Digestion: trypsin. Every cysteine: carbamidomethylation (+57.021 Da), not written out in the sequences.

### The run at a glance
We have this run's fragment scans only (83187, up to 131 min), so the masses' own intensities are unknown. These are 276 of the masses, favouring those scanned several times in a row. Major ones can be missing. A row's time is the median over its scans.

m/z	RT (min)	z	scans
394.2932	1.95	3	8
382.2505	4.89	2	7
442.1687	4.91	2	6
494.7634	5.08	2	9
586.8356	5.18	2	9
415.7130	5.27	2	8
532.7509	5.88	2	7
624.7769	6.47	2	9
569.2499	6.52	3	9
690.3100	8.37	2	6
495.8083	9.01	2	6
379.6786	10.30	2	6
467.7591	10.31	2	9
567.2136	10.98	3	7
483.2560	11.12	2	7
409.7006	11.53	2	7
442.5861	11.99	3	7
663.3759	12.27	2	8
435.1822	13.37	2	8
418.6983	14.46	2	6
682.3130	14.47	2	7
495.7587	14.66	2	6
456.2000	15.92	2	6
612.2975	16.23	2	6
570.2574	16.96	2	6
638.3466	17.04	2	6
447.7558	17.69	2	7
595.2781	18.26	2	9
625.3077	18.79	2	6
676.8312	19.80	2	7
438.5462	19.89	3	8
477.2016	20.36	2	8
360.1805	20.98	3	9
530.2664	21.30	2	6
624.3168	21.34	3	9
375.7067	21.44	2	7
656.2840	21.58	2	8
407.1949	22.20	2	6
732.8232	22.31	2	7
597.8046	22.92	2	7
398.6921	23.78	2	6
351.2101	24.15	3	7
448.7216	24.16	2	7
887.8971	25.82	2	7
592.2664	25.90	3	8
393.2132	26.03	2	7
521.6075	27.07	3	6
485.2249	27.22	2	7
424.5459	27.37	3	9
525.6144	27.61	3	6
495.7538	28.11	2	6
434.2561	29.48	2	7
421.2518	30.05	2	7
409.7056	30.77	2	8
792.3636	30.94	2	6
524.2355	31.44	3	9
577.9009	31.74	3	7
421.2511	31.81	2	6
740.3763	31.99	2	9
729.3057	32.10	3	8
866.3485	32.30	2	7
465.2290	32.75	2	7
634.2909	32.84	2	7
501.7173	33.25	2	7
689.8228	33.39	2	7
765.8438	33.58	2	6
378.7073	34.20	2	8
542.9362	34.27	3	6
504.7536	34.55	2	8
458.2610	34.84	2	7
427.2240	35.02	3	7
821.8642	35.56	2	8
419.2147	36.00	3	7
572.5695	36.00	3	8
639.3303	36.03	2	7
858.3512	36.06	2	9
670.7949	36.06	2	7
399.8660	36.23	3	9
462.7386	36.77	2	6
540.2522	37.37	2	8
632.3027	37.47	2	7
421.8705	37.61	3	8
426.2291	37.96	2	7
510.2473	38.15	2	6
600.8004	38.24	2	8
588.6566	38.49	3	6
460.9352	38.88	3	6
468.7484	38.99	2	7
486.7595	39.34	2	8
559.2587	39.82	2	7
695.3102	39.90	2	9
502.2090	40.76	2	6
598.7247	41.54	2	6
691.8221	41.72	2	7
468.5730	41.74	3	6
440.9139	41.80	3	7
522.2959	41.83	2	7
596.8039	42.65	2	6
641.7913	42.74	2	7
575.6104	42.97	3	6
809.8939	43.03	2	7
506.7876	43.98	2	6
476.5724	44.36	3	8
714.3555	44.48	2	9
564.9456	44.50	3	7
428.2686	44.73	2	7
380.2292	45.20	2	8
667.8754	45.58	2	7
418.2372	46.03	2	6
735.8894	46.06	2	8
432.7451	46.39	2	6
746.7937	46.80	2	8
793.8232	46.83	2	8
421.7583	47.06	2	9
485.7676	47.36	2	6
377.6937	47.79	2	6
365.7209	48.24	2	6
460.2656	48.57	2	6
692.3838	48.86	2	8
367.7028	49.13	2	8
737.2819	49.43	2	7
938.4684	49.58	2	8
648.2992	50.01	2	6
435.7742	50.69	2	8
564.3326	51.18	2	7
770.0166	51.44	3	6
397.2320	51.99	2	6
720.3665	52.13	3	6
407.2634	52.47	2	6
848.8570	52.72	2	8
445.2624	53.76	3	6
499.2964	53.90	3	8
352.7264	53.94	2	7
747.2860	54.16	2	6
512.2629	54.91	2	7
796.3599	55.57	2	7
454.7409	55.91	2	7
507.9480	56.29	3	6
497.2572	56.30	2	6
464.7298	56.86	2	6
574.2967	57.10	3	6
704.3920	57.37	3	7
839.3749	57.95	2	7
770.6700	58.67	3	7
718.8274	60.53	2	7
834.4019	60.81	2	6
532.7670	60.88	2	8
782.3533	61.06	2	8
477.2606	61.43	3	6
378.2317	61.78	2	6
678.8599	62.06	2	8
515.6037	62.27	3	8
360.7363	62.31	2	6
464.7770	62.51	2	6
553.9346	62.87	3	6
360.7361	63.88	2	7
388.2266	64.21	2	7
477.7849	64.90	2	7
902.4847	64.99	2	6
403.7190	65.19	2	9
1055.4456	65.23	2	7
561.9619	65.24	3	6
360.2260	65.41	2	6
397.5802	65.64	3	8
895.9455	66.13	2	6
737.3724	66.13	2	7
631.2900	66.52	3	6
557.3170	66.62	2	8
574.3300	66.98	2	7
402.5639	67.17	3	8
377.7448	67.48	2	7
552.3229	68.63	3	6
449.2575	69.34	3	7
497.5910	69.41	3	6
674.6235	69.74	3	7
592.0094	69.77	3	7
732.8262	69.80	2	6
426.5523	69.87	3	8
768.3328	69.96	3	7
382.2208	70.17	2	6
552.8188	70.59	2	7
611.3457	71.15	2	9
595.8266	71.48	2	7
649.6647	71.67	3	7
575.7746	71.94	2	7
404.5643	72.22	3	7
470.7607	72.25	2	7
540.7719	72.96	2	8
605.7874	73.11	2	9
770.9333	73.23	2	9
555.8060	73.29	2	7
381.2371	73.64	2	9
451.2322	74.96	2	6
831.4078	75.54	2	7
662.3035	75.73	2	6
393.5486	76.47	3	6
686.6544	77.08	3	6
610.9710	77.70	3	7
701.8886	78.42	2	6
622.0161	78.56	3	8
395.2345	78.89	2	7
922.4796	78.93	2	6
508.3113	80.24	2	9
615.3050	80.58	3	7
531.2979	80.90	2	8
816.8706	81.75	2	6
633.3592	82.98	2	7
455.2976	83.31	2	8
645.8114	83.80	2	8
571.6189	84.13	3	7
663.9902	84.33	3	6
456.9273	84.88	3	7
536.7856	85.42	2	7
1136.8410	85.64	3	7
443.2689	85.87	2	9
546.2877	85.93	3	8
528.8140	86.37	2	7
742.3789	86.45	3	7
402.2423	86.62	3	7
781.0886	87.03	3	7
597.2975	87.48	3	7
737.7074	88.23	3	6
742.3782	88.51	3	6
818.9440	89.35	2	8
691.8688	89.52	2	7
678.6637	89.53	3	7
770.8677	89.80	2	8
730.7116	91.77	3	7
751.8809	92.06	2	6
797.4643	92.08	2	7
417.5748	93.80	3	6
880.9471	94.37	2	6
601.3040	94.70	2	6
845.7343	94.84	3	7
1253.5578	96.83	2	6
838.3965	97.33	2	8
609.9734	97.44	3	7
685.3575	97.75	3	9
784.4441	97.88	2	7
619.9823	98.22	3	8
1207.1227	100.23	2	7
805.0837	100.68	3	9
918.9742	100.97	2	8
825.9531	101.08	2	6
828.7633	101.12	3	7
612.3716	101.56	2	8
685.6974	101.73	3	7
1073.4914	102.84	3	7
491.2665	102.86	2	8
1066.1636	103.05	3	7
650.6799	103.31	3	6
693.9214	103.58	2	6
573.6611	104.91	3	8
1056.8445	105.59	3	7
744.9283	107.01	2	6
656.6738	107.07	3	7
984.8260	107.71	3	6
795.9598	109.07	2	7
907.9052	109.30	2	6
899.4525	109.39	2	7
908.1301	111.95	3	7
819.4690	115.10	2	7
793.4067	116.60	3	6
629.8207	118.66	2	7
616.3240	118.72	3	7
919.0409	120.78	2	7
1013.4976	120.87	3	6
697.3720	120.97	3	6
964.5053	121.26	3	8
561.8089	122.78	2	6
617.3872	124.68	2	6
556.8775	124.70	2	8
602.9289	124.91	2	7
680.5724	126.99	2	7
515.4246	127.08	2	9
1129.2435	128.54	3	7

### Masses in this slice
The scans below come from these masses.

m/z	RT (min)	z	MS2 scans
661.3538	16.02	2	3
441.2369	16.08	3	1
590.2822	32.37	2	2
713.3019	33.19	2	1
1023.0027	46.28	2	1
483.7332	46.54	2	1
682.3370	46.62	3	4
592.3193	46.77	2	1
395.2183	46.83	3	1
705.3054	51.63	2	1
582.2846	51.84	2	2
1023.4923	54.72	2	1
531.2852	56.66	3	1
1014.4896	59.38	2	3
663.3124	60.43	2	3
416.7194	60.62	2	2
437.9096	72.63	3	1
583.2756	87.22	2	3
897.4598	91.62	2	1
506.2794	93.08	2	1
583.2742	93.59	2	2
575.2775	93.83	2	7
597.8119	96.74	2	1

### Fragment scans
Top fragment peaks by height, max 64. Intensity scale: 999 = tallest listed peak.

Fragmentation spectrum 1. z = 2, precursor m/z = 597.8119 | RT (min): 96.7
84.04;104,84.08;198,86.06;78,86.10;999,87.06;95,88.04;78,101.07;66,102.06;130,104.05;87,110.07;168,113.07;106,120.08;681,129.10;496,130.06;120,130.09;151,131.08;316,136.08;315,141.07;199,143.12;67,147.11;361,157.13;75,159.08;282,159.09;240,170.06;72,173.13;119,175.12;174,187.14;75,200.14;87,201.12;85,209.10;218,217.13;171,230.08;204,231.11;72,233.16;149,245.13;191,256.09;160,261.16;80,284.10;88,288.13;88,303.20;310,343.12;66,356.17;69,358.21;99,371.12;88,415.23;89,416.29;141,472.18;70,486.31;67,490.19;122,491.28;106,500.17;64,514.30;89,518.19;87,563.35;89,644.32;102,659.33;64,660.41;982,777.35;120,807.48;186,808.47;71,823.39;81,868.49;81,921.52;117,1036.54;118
Rank 1: GTDNFPFLGVK - 0.99
What each peak is:
147.11 → y1
303.20 → y3
416.29 → y4
563.35 → y5
660.41 → y6
807.48 → y7
921.52 → y8
1036.54 → y9
159.08 → b2
129.10 → y1-H2O
130.09 → y1-NH3
141.07 → b2-H2O
256.09 → b3-H2O
371.12 → b4-NH3
518.19 → b5-NH3
131.08 → a2
217.13 → internal FP-CO
230.08 → internal DN
233.16 → internal FL-CO
245.13 → internal FP
261.16 → internal FL
358.21 → internal PFL
415.23 → internal PFLG
514.30 → internal PFLGV
84.08 → immonium K-NH3
86.10 → immonium L/I
87.06 → immonium N
88.04 → immonium D
120.08 → immonium F

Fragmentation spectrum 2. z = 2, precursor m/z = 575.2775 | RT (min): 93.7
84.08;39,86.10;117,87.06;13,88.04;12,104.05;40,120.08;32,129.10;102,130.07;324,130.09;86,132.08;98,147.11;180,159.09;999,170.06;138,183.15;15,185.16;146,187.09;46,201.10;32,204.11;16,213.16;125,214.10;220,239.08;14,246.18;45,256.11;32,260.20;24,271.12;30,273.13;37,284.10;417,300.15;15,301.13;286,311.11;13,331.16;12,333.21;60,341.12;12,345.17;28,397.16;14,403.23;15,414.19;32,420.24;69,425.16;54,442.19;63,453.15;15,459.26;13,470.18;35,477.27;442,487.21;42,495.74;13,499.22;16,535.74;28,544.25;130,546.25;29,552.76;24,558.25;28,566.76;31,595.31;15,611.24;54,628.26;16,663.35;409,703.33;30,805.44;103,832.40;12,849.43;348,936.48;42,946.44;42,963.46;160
Rank 1: WNWWGSSVK - 0.99
What each peak is:
147.11 → y1
246.18 → y2
333.21 → y3
420.24 → y4
477.27 → y5
663.35 → y6
849.43 → y7
963.46 → y8
301.13 → b2
487.21 → b3
129.10 → y1-H2O
130.09 → y1-NH3
459.26 → y5-H2O
832.40 → y7-NH3
946.44 → y8-NH3
284.10 → b2-NH3
470.18 → b3-NH3
273.13 → a2
566.76 → p-NH3^2
331.16 → internal GSSV
84.08 → immonium K-NH3
87.06 → immonium N
159.09 → immonium W

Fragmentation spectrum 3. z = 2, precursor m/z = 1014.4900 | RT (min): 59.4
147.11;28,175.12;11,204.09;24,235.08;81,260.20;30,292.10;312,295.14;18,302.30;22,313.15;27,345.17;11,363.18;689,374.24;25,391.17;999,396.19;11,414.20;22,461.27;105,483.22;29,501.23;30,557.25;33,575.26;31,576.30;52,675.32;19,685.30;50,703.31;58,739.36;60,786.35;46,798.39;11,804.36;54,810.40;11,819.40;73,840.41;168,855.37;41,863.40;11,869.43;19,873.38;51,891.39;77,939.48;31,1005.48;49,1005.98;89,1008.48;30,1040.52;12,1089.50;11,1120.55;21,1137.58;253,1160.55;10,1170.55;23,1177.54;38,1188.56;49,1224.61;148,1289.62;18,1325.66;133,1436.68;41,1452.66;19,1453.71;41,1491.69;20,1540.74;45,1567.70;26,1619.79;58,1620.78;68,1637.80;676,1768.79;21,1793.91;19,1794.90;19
Rank 1: HN[-17.0265]GVPSQTSPTVTYDSNLK - 0.75
What each peak is:
147.11 → y1
260.20 → y2
374.24 → y3
461.27 → y4
576.30 → y5
739.36 → y6
840.41 → y7
939.48 → y8
1040.52 → y9
1137.58 → y10
1224.61 → y11
1325.66 → y12
1453.71 → y13
1540.74 → y14
1637.80 → y15
819.40 → y15^2
235.08 → b2
292.10 → b3
391.17 → b4
575.26 → b6
703.31 → b7
804.36 → b8
891.39 → b9
1089.50 → b11
1188.56 → b12
1289.62 → b13
1452.66 → b14
1567.70 → b15
1768.79 → b17
1120.55 → y10-NH3
1436.68 → y13-NH3
1619.79 → y15-H2O
1620.78 → y15-NH3
810.40 → y15-H2O^2
557.25 → b6-H2O
685.30 → b7-H2O
786.35 → b8-H2O
873.38 → b9-H2O
1170.55 → b12-H2O
363.18 → a4
675.32 → a7
863.40 → a9
1005.48 → p-H2O^2
1005.98 → p-NH3^2
295.14 → internal PSQ-H2O
313.15 → internal PSQ
414.20 → internal PSQT
501.23 → internal PSQTS

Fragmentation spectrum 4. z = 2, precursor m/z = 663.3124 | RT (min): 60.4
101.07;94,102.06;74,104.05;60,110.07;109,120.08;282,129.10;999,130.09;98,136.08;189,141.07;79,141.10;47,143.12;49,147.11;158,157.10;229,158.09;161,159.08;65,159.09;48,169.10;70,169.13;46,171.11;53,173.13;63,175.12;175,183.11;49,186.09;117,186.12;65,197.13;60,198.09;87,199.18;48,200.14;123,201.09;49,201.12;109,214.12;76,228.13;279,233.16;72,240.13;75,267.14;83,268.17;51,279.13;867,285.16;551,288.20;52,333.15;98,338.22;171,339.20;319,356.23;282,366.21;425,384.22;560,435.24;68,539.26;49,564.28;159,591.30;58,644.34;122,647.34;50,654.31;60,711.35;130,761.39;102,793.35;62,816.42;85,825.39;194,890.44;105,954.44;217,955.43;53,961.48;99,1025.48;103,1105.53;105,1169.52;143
Rank 1: GVGSAENFEM[+15.9949]LR - 0.99
What each peak is:
175.12 → y1
288.20 → y2
435.24 → y3
564.28 → y4
711.35 → y5
825.39 → y6
954.44 → y7
1025.48 → y8
1169.52 → y10
157.10 → b2
214.12 → b3
158.09 → y1-NH3
761.39 → y6-CH4SO
890.44 → y7-CH4SO
961.48 → y8-CH4SO
1105.53 → y10-CH4SO
129.10 → a2
186.12 → a3
654.31 → p-H2O^2
102.06 → immonium E
104.05 → immonium M
120.08 → immonium F

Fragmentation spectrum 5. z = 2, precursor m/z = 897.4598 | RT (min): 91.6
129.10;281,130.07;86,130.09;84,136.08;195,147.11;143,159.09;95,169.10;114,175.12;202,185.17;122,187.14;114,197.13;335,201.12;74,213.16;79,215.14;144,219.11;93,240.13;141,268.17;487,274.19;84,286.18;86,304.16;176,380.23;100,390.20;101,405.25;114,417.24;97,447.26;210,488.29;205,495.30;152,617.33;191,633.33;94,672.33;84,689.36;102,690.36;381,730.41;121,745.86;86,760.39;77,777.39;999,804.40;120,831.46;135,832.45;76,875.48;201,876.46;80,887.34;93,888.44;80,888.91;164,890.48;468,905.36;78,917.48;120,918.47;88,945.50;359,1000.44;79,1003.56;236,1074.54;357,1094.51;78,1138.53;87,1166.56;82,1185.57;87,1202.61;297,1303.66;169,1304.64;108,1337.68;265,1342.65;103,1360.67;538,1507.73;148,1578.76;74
Rank 1: LTAFGTQENTLEAIER selected as M+1 - 0.99
What each peak is:
175.12 → y1
304.16 → y2
417.24 → y3
488.29 → y4
617.33 → y5
730.41 → y6
831.46 → y7
945.50 → y8
1074.54 → y9
1202.61 → y10
1303.66 → y11
1360.67 → y12
1507.73 → y13
1578.76 → y14
215.14 → b2
286.18 → b3
1185.57 → y10-NH3
1342.65 → y12-H2O
672.33 → y12-NH3^2
745.86 → y13-NH3^2
197.13 → b2-H2O
268.17 → b3-H2O
187.14 → a2
888.44 → p-NH3^2
219.11 → internal AF

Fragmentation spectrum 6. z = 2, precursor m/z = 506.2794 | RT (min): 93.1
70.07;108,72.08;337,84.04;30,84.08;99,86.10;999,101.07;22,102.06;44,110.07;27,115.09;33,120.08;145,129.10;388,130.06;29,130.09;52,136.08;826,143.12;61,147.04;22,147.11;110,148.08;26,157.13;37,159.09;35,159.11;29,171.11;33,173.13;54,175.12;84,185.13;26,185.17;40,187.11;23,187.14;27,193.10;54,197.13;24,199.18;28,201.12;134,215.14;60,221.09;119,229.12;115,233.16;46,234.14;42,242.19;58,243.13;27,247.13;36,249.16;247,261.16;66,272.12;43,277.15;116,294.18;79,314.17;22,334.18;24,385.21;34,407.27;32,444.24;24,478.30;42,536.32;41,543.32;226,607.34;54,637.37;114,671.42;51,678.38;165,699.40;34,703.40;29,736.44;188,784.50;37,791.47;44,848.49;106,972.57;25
Rank 1: YGIAEALFK - 0.99
What each peak is:
147.11 → y1
294.18 → y2
407.27 → y3
478.30 → y4
607.34 → y5
678.38 → y6
791.47 → y7
848.49 → y8
221.09 → b2
334.18 → b3
129.10 → y1-H2O
130.09 → y1-NH3
277.15 → y2-NH3
193.10 → a2
143.12 → internal GI-CO
157.13 → internal IA-CO
171.11 → internal GI
185.13 → internal IA
233.16 → internal LF-CO
261.16 → internal LF
272.12 → internal AEA
314.17 → internal IAE
385.21 → internal IAEA
84.04 → immonium E-H2O
84.08 → immonium K-NH3
86.10 → immonium L/I
102.06 → immonium E
120.08 → immonium F
136.08 → immonium Y

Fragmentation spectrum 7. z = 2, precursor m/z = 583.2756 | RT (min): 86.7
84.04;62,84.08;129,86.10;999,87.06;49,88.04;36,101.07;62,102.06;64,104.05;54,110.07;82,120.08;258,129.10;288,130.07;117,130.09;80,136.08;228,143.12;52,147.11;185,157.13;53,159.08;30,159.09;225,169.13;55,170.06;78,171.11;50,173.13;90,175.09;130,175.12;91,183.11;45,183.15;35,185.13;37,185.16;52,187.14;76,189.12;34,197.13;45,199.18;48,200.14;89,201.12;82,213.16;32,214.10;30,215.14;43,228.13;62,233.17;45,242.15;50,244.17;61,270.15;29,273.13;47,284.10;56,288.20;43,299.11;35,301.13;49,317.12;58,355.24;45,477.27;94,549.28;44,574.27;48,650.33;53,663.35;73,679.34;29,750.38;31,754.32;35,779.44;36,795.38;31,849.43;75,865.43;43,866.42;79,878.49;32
Compared with scan 2, this peptide measures about 16.00 Da heavier. The peaks in common include scan 2's b2, y1, y5 and y6. Moved by the same mass: scan 2's y7 to 865.43.
Rank 1: WNW[+15.9949]WGSSVK - 0.55 / WNWW[+15.9949]GSSVK - 0.15
The site of the modification is ambiguous.
What each peak is, assuming the first:
147.11 → y1
477.27 → y5
663.35 → y6
865.43 → y7
301.13 → b2
129.10 → y1-H2O
130.09 → y1-NH3
284.10 → b2-NH3
273.13 → a2
574.27 → p-H2O^2
84.08 → immonium K-NH3
87.06 → immonium N
159.09 → immonium W

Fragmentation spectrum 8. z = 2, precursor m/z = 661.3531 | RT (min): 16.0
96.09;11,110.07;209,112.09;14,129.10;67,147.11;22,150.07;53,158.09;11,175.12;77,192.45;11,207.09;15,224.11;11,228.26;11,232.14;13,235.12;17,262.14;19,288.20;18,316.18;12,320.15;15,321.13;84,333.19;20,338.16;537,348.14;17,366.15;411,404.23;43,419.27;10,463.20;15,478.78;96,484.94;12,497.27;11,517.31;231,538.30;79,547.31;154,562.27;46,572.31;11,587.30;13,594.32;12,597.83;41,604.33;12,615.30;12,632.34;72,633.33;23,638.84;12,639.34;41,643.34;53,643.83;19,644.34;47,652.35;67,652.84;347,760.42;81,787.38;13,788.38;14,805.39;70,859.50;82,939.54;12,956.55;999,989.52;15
Rank 1: GGNHPVKDLATGR - 0.99
What each peak is:
175.12 → y1
232.14 → y2
333.19 → y3
404.23 → y4
517.31 → y5
632.34 → y6
760.42 → y7
859.50 → y8
956.55 → y9
478.78 → y9^2
547.31 → y10^2
604.33 → y11^2
366.15 → b4
463.20 → b5
562.27 → b6
805.39 → b8
989.52 → b10
158.09 → y1-NH3
615.30 → y6-NH3
939.54 → y9-NH3
538.30 → y10-H2O^2
348.14 → b4-H2O
787.38 → b8-H2O
788.38 → b8-NH3
338.16 → a4
652.35 → p-H2O^2
652.84 → p-NH3^2
235.12 → internal HP
110.07 → immonium H
112.09 → immonium R-NH3

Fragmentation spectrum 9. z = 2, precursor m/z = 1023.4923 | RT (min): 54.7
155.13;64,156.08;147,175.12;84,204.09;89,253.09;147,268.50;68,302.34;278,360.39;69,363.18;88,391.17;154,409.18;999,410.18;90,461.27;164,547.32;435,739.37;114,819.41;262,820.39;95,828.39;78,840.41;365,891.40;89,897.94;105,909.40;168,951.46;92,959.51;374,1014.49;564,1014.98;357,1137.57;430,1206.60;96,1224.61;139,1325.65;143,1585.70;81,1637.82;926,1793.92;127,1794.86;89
Rank 1: HN[+0.9840]GVPSQTSPTVTYDSNLK - 0.90
What each peak is:
461.27 → y4
739.37 → y6
840.41 → y7
1137.57 → y10
1224.61 → y11
1325.65 → y12
1637.82 → y15
819.41 → y15^2
1793.92 → y17
253.09 → b2
409.18 → b4
909.40 → b9
1206.60 → b12
1585.70 → b15
391.17 → b4-H2O
891.40 → b9-H2O
1014.49 → p-H2O^2
1014.98 → p-NH3^2

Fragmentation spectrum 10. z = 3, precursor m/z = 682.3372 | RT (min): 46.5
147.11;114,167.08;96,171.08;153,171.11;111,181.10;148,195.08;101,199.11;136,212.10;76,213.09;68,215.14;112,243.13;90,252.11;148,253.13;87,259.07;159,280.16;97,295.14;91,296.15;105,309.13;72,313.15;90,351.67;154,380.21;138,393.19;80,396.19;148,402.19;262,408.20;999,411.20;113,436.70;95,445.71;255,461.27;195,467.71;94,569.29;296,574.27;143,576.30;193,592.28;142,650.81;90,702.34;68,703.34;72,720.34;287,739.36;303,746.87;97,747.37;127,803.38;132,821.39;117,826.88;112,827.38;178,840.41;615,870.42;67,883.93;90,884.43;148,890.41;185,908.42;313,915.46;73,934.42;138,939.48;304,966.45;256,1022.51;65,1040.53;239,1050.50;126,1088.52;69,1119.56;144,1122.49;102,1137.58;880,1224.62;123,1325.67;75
Compared with scan 9, this peptide measures about 0.98 Da lighter. The peaks in common include scan 9's y4, y6, y7, y10, y11 and y12. Shifted by that mass: scan 9's b2 to 252.11, b4 to 408.20, b9 to 908.42.
Rank 1: HNGVPSQTSPTVTYDSNLK - 0.99
What each peak is:
147.11 → y1
461.27 → y4
576.30 → y5
739.36 → y6
840.41 → y7
939.48 → y8
1040.53 → y9
1137.58 → y10
569.29 → y10^2
1224.62 → y11
1325.67 → y12
252.11 → b2
309.13 → b3
408.20 → b4
253.13 → b5^2
592.28 → b6
720.34 → b7
821.39 → b8
411.20 → b8^2
908.42 → b9
1022.51 → y9-H2O
1119.56 → y10-H2O
574.27 → b6-H2O
702.34 → b7-H2O
351.67 → b7-H2O^2
803.38 → b8-H2O
402.19 → b8-H2O^2
890.41 → b9-H2O
445.71 → b9-H2O^2
1088.52 → b11-H2O
827.38 → b16-H2O^2
380.21 → a4
171.11 → internal PT-CO
181.10 → internal PT-H2O
199.11 → internal PT
295.14 → internal PSQ-H2O
313.15 → internal PSQ

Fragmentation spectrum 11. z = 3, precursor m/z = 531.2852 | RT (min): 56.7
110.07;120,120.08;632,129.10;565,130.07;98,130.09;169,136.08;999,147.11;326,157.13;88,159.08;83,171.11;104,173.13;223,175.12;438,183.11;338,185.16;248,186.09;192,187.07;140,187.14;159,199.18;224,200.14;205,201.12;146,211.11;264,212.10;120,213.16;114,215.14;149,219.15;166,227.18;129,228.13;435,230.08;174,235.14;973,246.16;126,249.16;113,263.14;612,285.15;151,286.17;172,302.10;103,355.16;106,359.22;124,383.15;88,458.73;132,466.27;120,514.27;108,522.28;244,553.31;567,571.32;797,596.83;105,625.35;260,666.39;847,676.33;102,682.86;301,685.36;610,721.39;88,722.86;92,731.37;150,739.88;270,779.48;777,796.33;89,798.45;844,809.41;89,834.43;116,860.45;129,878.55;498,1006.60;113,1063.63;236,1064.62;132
Rank 1: LNDGEGQVILSYKR - 0.99
What each peak is:
175.12 → y1
553.31 → y4
666.39 → y5
779.48 → y6
878.55 → y7
1006.60 → y8
1063.63 → y9
596.83 → y10^2
625.35 → y11^2
682.86 → y12^2
739.88 → y13^2
228.13 → b2
731.37 → y13-NH3^2
211.11 → b2-NH3
383.15 → b4-NH3
200.14 → a2
285.15 → internal GQV
302.10 → internal DGE
136.08 → immonium Y

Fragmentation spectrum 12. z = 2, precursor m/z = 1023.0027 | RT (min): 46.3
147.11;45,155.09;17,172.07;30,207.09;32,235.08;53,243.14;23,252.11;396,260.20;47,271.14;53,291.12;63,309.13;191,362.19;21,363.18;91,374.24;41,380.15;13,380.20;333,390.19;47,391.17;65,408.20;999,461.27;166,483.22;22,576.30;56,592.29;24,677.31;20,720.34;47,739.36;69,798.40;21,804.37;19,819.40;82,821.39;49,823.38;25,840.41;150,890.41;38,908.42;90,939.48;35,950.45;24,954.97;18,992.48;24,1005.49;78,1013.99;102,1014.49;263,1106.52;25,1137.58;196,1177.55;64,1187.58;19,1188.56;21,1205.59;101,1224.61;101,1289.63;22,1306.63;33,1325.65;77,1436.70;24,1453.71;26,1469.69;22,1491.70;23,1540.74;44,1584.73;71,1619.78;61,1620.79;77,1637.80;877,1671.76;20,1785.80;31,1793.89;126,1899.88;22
Same neutral mass as scan 10, at another charge and at about the same time. The peaks in common include scan 10's y4, y5, y6, y7, y8, y10, y11 and y12.
Rank 1: HNGVPSQTSPTVTYDSNLK - 0.99
What each peak is:
147.11 → y1
260.20 → y2
374.24 → y3
461.27 → y4
576.30 → y5
739.36 → y6
840.41 → y7
939.48 → y8
1137.58 → y10
1224.61 → y11
1325.65 → y12
1453.71 → y13
1540.74 → y14
1637.80 → y15
819.40 → y15^2
1793.89 → y17
252.11 → b2
309.13 → b3
408.20 → b4
592.29 → b6
720.34 → b7
821.39 → b8
908.42 → b9
1106.52 → b11
1205.59 → b12
1306.63 → b13
1469.69 → b14
1584.73 → b15
1671.76 → b16
1785.80 → b17
823.38 → y7-NH3
1436.70 → y13-NH3
1619.78 → y15-H2O
1620.79 → y15-NH3
235.08 → b2-NH3
291.12 → b3-H2O
390.19 → b4-H2O
391.17 → b4-NH3
804.37 → b8-NH3
890.41 → b9-H2O
1187.58 → b12-H2O
1188.56 → b12-NH3
380.20 → a4
1013.99 → p-H2O^2
1014.49 → p-NH3^2
172.07 → internal NG
271.14 → internal NGV

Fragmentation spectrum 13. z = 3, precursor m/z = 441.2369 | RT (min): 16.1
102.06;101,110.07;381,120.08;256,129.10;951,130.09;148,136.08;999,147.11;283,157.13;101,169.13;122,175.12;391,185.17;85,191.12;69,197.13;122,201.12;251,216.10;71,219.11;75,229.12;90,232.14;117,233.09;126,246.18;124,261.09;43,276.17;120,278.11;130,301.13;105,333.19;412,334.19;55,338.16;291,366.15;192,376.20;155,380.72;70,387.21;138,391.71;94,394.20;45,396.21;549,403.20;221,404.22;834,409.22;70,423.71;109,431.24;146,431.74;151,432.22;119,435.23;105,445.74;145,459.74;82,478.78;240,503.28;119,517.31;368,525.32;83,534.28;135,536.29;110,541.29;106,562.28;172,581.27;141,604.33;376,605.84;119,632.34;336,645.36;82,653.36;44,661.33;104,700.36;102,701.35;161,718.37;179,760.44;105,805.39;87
The same neutral mass as scan 8, in a different charge state and at about the same time. The peaks in common include that scan's y2, y3, y4, y5, y6, y7, y9^2 and y11^2.
Rank 1: GGNHPVKDLATGR - 0.99
What each peak is:
175.12 → y1
232.14 → y2
333.19 → y3
404.22 → y4
517.31 → y5
632.34 → y6
760.44 → y7
380.72 → y7^2
478.78 → y9^2
604.33 → y11^2
366.15 → b4
562.28 → b6
805.39 → b8
403.20 → b8^2
459.74 → b9^2
394.20 → b8-H2O^2
338.16 → a4
534.28 → a6
435.23 → p-H2O^3
334.19 → internal HPV
110.07 → immonium H

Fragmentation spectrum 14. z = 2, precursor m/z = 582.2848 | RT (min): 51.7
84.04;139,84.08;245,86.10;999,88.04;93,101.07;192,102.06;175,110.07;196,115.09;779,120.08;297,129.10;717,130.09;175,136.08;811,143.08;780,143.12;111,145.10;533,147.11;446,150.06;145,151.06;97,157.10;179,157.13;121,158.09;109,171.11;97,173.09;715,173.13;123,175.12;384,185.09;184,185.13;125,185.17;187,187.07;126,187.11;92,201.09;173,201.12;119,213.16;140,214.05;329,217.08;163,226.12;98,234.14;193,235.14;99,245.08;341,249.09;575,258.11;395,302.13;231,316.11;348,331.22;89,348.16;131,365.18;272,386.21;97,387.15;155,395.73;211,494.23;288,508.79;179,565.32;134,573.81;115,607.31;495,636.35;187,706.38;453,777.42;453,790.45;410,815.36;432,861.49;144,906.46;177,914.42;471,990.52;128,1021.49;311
Rank 1: AADEAVIEMSK - 0.99
What each peak is:
147.11 → y1
234.14 → y2
365.18 → y3
494.23 → y4
607.31 → y5
706.38 → y6
777.42 → y7
906.46 → y8
1021.49 → y9
143.08 → b2
258.11 → b3
387.15 → b4
129.10 → y1-H2O
130.09 → y1-NH3
348.16 → y3-NH3
115.09 → a2
316.11 → internal ADE
84.04 → immonium E-H2O
84.08 → immonium K-NH3
86.10 → immonium L/I
88.04 → immonium D
102.06 → immonium E

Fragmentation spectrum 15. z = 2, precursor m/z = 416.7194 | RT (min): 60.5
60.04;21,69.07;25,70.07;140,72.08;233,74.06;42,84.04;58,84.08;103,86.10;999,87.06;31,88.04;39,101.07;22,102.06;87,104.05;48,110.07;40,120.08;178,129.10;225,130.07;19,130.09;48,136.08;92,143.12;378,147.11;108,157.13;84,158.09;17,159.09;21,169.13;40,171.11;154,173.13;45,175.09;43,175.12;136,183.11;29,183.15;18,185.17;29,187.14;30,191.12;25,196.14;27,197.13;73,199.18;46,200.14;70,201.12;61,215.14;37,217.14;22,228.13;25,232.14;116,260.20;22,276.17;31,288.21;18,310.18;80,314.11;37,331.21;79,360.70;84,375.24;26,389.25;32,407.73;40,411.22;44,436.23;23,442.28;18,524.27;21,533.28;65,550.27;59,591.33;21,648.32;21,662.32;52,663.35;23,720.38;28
Rank 1: GLEW[+15.9949]VGR - 0.90
What each peak is:
175.12 → y1
232.14 → y2
331.21 → y3
533.28 → y4
662.32 → y5
171.11 → b2
158.09 → y1-NH3
143.12 → a2
72.08 → immonium V
84.04 → immonium E-H2O
86.10 → immonium L/I
102.06 → immonium E
159.09 → immonium W

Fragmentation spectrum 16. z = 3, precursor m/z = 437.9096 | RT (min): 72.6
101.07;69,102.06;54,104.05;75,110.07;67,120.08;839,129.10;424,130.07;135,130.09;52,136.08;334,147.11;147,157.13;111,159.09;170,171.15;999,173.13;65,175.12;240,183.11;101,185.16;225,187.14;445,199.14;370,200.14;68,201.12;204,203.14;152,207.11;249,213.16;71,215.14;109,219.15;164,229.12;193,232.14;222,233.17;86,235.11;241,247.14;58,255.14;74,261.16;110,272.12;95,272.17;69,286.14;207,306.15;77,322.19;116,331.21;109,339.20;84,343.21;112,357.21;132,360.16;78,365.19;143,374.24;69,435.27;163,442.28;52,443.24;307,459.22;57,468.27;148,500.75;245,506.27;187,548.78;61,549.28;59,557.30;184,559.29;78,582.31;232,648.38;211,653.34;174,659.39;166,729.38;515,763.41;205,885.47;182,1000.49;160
Rank 1: VVLDGVFNHVGR - 0.99
What each peak is:
175.12 → y1
232.14 → y2
331.21 → y3
468.27 → y4
582.31 → y5
729.38 → y6
365.19 → y6^2
885.47 → y8
443.24 → y8^2
1000.49 → y9
500.75 → y9^2
557.30 → y10^2
199.14 → b2
548.78 → y10-NH3^2
171.15 → a2
185.16 → internal VL-CO
201.12 → internal LD-CO
213.16 → internal VL
219.15 → internal VF-CO
229.12 → internal LD
247.14 → internal VF
272.12 → internal DGV
286.14 → internal LDG
110.07 → immonium H
120.08 → immonium F

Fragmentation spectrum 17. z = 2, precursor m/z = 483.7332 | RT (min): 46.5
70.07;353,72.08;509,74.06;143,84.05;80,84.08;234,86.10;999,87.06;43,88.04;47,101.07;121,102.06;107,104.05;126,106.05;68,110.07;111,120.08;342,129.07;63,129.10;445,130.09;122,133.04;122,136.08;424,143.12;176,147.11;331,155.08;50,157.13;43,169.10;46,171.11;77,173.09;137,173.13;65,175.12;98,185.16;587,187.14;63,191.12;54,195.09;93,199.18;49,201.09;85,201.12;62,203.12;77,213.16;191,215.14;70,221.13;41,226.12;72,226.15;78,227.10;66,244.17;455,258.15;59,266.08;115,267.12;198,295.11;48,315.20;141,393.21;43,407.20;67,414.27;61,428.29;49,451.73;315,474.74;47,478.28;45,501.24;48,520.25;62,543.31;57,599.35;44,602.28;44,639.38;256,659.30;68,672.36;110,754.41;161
Rank 1: M[+15.9949]FDEIAPK - 0.99
What each peak is:
147.11 → y1
244.17 → y2
315.20 → y3
428.29 → y4
672.36 → y6
295.11 → b2
129.10 → y1-H2O
130.09 → y1-NH3
226.15 → y2-H2O
659.30 → b6-CH4SO
267.12 → a2
451.73 → p-CH4SO^2
70.07 → immonium P
84.05 → immonium E-H2O
84.08 → immonium K-NH3
86.10 → immonium L/I
88.04 → immonium D
102.06 → immonium E
104.05 → immonium M
120.08 → immonium F

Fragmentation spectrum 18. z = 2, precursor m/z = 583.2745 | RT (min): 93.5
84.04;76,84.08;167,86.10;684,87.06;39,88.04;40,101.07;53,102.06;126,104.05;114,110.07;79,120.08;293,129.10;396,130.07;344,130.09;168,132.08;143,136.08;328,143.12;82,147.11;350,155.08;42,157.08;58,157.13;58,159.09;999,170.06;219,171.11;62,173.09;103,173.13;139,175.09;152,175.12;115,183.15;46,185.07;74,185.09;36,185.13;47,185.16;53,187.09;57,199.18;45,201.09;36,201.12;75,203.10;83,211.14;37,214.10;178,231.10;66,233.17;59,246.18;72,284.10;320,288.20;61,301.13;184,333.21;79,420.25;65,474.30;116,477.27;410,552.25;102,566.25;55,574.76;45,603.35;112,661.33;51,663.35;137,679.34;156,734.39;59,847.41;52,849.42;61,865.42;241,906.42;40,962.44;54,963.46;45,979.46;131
Compared with scan 2, this peptide measures about 15.99 Da heavier. Shared peaks include scan 2's b2, y1, y2, y3, y4 and y5. Shifted by that mass: that scan's y6 to 679.34, y7 to 865.42, y8 to 979.46.
Rank 1: WNWW[+15.9949]GSSVK - 0.55 / WNW[+15.9949]WGSSVK - 0.20
The site of the modification is ambiguous.
What each peak is, assuming the first:
147.11 → y1
246.18 → y2
333.21 → y3
420.25 → y4
477.27 → y5
679.34 → y6
865.42 → y7
979.46 → y8
301.13 → b2
129.10 → y1-H2O
130.09 → y1-NH3
661.33 → y6-H2O
847.41 → y7-H2O
962.44 → y8-NH3
284.10 → b2-NH3
574.76 → p-NH3^2
84.08 → immonium K-NH3
87.06 → immonium N
159.09 → immonium W

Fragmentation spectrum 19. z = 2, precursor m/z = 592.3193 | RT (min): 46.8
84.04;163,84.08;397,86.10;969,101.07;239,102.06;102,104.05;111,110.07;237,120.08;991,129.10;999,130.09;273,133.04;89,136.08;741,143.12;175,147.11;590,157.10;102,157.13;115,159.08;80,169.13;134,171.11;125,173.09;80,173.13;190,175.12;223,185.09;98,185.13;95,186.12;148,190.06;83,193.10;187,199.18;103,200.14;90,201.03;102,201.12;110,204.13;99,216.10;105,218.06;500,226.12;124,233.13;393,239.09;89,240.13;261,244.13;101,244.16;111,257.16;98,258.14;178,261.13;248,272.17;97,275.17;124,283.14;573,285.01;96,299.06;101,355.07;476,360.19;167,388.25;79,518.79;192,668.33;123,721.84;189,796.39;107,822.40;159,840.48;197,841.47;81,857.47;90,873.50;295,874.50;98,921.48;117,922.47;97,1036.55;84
Rank 1: FYDKELLQK - 0.99
What each peak is:
147.11 → y1
275.17 → y2
388.25 → y3
873.50 → y7
518.79 → y8^2
796.39 → b6
129.10 → y1-H2O
130.09 → y1-NH3
257.16 → y2-H2O
258.14 → y2-NH3
283.14 → a2
84.04 → immonium E-H2O
84.08 → immonium K-NH3
86.10 → immonium L/I
101.07 → immonium Q
102.06 → immonium E
120.08 → immonium F
136.08 → immonium Y

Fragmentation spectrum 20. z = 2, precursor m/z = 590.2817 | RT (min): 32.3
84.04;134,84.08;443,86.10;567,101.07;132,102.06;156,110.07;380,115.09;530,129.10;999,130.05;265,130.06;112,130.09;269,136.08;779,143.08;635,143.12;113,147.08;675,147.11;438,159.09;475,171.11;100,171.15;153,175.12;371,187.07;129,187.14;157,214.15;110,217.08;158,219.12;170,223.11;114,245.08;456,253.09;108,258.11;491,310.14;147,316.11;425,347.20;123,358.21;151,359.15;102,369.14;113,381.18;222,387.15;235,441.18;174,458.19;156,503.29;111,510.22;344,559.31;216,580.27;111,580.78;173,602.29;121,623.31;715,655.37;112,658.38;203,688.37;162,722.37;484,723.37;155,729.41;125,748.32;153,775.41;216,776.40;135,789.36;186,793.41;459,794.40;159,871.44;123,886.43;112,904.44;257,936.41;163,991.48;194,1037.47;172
Compared with scan 14, this peptide measures about 15.99 Da heavier. The peaks in common include scan 14's b2, b3, b4 and y1. Moved by the same mass: that scan's y3 to 381.18, y4 to 510.22, y5 to 623.31, y6 to 722.37, y7 to 793.41.
Rank 1: AADEAVIEM[+15.9949]SK - 0.99
What each peak is:
147.11 → y1
381.18 → y3
510.22 → y4
623.31 → y5
722.37 → y6
793.41 → y7
1037.47 → y9
143.08 → b2
258.11 → b3
387.15 → b4
458.19 → b5
129.10 → y1-H2O
130.09 → y1-NH3
559.31 → y5-CH4SO
658.38 → y6-CH4SO
904.44 → y8-H2O
369.14 → b4-H2O
115.09 → a2
359.15 → a4
316.11 → internal ADE
84.04 → immonium E-H2O
84.08 → immonium K-NH3
86.10 → immonium L/I
102.06 → immonium E

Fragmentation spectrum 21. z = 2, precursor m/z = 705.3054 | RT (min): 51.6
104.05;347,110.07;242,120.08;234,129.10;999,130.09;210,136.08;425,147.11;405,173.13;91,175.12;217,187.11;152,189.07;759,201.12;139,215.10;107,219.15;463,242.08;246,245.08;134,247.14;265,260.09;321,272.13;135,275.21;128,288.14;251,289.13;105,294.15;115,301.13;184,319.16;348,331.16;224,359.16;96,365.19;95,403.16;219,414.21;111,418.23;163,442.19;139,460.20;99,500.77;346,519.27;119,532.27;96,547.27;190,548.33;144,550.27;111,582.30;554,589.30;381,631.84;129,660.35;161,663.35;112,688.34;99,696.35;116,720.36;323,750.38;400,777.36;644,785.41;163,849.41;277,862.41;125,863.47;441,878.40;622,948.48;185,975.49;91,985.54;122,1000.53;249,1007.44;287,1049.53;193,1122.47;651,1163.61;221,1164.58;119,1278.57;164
Rank 1: MGVDETGMGNVGDK - 0.99
What each peak is:
147.11 → y1
319.16 → y3
418.23 → y4
532.27 → y5
589.30 → y6
777.36 → y8
878.40 → y9
1007.44 → y10
1122.47 → y11
1278.57 → y13
189.07 → b2
288.14 → b3
403.16 → b4
129.10 → y1-H2O
130.09 → y1-NH3
272.13 → internal GVD
104.05 → immonium M
Another precursor seems to contribute: FVYHLSDLCKK, charge 2, m/z 705.37; its peaks: b2 247.14, y2 275.21, b4 547.27, b5 660.35, y5 663.35, y6 750.38, b7 862.41, y7 863.47, b8 975.49

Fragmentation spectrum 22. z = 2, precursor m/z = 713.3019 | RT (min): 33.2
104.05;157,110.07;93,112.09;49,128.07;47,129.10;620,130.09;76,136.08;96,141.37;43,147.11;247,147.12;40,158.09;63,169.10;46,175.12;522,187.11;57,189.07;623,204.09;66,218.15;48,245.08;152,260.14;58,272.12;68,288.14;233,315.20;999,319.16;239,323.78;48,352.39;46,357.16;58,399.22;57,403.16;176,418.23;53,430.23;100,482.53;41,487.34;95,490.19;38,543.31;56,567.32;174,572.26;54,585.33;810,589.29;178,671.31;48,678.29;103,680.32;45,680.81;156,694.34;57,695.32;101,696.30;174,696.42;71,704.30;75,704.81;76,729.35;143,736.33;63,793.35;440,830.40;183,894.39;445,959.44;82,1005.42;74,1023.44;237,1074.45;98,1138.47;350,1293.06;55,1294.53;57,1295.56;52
Compared with scan 21, the neutral mass is about 15.99 Da heavier. Recurring here: that scan's b2, b3, b4, y1, y3, y4 and y6. Shifted by that mass: scan 21's y8 to 793.35, y9 to 894.39, y10 to 1023.44, y11 to 1138.47.
Rank 1: MGVDETGM[+15.9949]GNVGDK - 0.99
What each peak is:
147.11 → y1
319.16 → y3
418.23 → y4
589.29 → y6
736.33 → y7
793.35 → y8
894.39 → y9
1023.44 → y10
1138.47 → y11
1294.53 → y13
189.07 → b2
288.14 → b3
403.16 → b4
129.10 → y1-H2O
130.09 → y1-NH3
572.26 → y6-NH3
729.35 → y8-CH4SO
830.40 → y9-CH4SO
959.44 → y10-CH4SO
1005.42 → y10-H2O
260.14 → a3
704.30 → p-H2O^2
272.12 → internal GVD
104.05 → immonium M
704.81 → p-H2O^2+i

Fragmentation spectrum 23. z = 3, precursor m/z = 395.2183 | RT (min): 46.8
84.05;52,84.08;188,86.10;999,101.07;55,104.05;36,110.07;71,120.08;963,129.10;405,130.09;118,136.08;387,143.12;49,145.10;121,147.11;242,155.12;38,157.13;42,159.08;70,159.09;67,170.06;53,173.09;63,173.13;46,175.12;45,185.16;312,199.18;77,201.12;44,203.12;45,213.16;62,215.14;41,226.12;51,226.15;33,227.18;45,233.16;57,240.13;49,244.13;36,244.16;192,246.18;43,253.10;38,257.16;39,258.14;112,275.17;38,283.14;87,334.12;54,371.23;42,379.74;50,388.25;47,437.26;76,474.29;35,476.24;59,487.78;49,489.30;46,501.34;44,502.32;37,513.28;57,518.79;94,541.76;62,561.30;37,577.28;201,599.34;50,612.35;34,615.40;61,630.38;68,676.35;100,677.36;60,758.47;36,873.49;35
Same neutral mass as scan 19, at another charge and at about the same time. Shared peaks include scan 19's y1, y2, y3, y7 and y8^2.
Rank 1: FYDKELLQK - 0.99
What each peak is:
147.11 → y1
275.17 → y2
388.25 → y3
501.34 → y4
630.38 → y5
758.47 → y6
379.74 → y6^2
873.49 → y7
437.26 → y7^2
518.79 → y8^2
129.10 → y1-H2O
130.09 → y1-NH3
257.16 → y2-H2O
258.14 → y2-NH3
371.23 → y3-NH3
283.14 → a2
199.18 → internal LL-CO
227.18 → internal LL
244.13 → internal DK
84.05 → immonium E-H2O
84.08 → immonium K-NH3
86.10 → immonium L/I
101.07 → immonium Q
120.08 → immonium F
136.08 → immonium Y

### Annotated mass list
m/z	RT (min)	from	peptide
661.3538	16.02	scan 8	GGNHPVKDLATGR
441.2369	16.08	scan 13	GGNHPVKDLATGR
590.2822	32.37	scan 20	AADEAVIEM[+15.9949]SK
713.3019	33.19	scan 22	MGVDETGM[+15.9949]GNVGDK
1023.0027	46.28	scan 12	HNGVPSQTSPTVTYDSNLK
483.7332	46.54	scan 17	M[+15.9949]FDEIAPK
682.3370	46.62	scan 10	HNGVPSQTSPTVTYDSNLK
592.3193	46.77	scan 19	FYDKELLQK
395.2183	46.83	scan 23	FYDKELLQK
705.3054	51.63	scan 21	MGVDETGMGNVGDK
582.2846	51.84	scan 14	AADEAVIEMSK
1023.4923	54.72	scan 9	HN[+0.9840]GVPSQTSPTVTYDSNLK
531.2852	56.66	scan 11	LNDGEGQVILSYKR
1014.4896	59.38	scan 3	HN[-17.0265]GVPSQTSPTVTYDSNLK (uncertain)
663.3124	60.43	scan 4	GVGSAENFEM[+15.9949]LR
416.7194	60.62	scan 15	GLEW[+15.9949]VGR
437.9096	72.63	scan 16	VVLDGVFNHVGR
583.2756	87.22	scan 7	WNW[+15.9949]WGSSVK (uncertain)
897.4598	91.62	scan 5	LTAFGTQENTLEAIER selected as M+1
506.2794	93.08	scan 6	YGIAEALFK
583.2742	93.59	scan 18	WNWW[+15.9949]GSSVK (uncertain)
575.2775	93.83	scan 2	WNWWGSSVK
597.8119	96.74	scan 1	GTDNFPFLGVK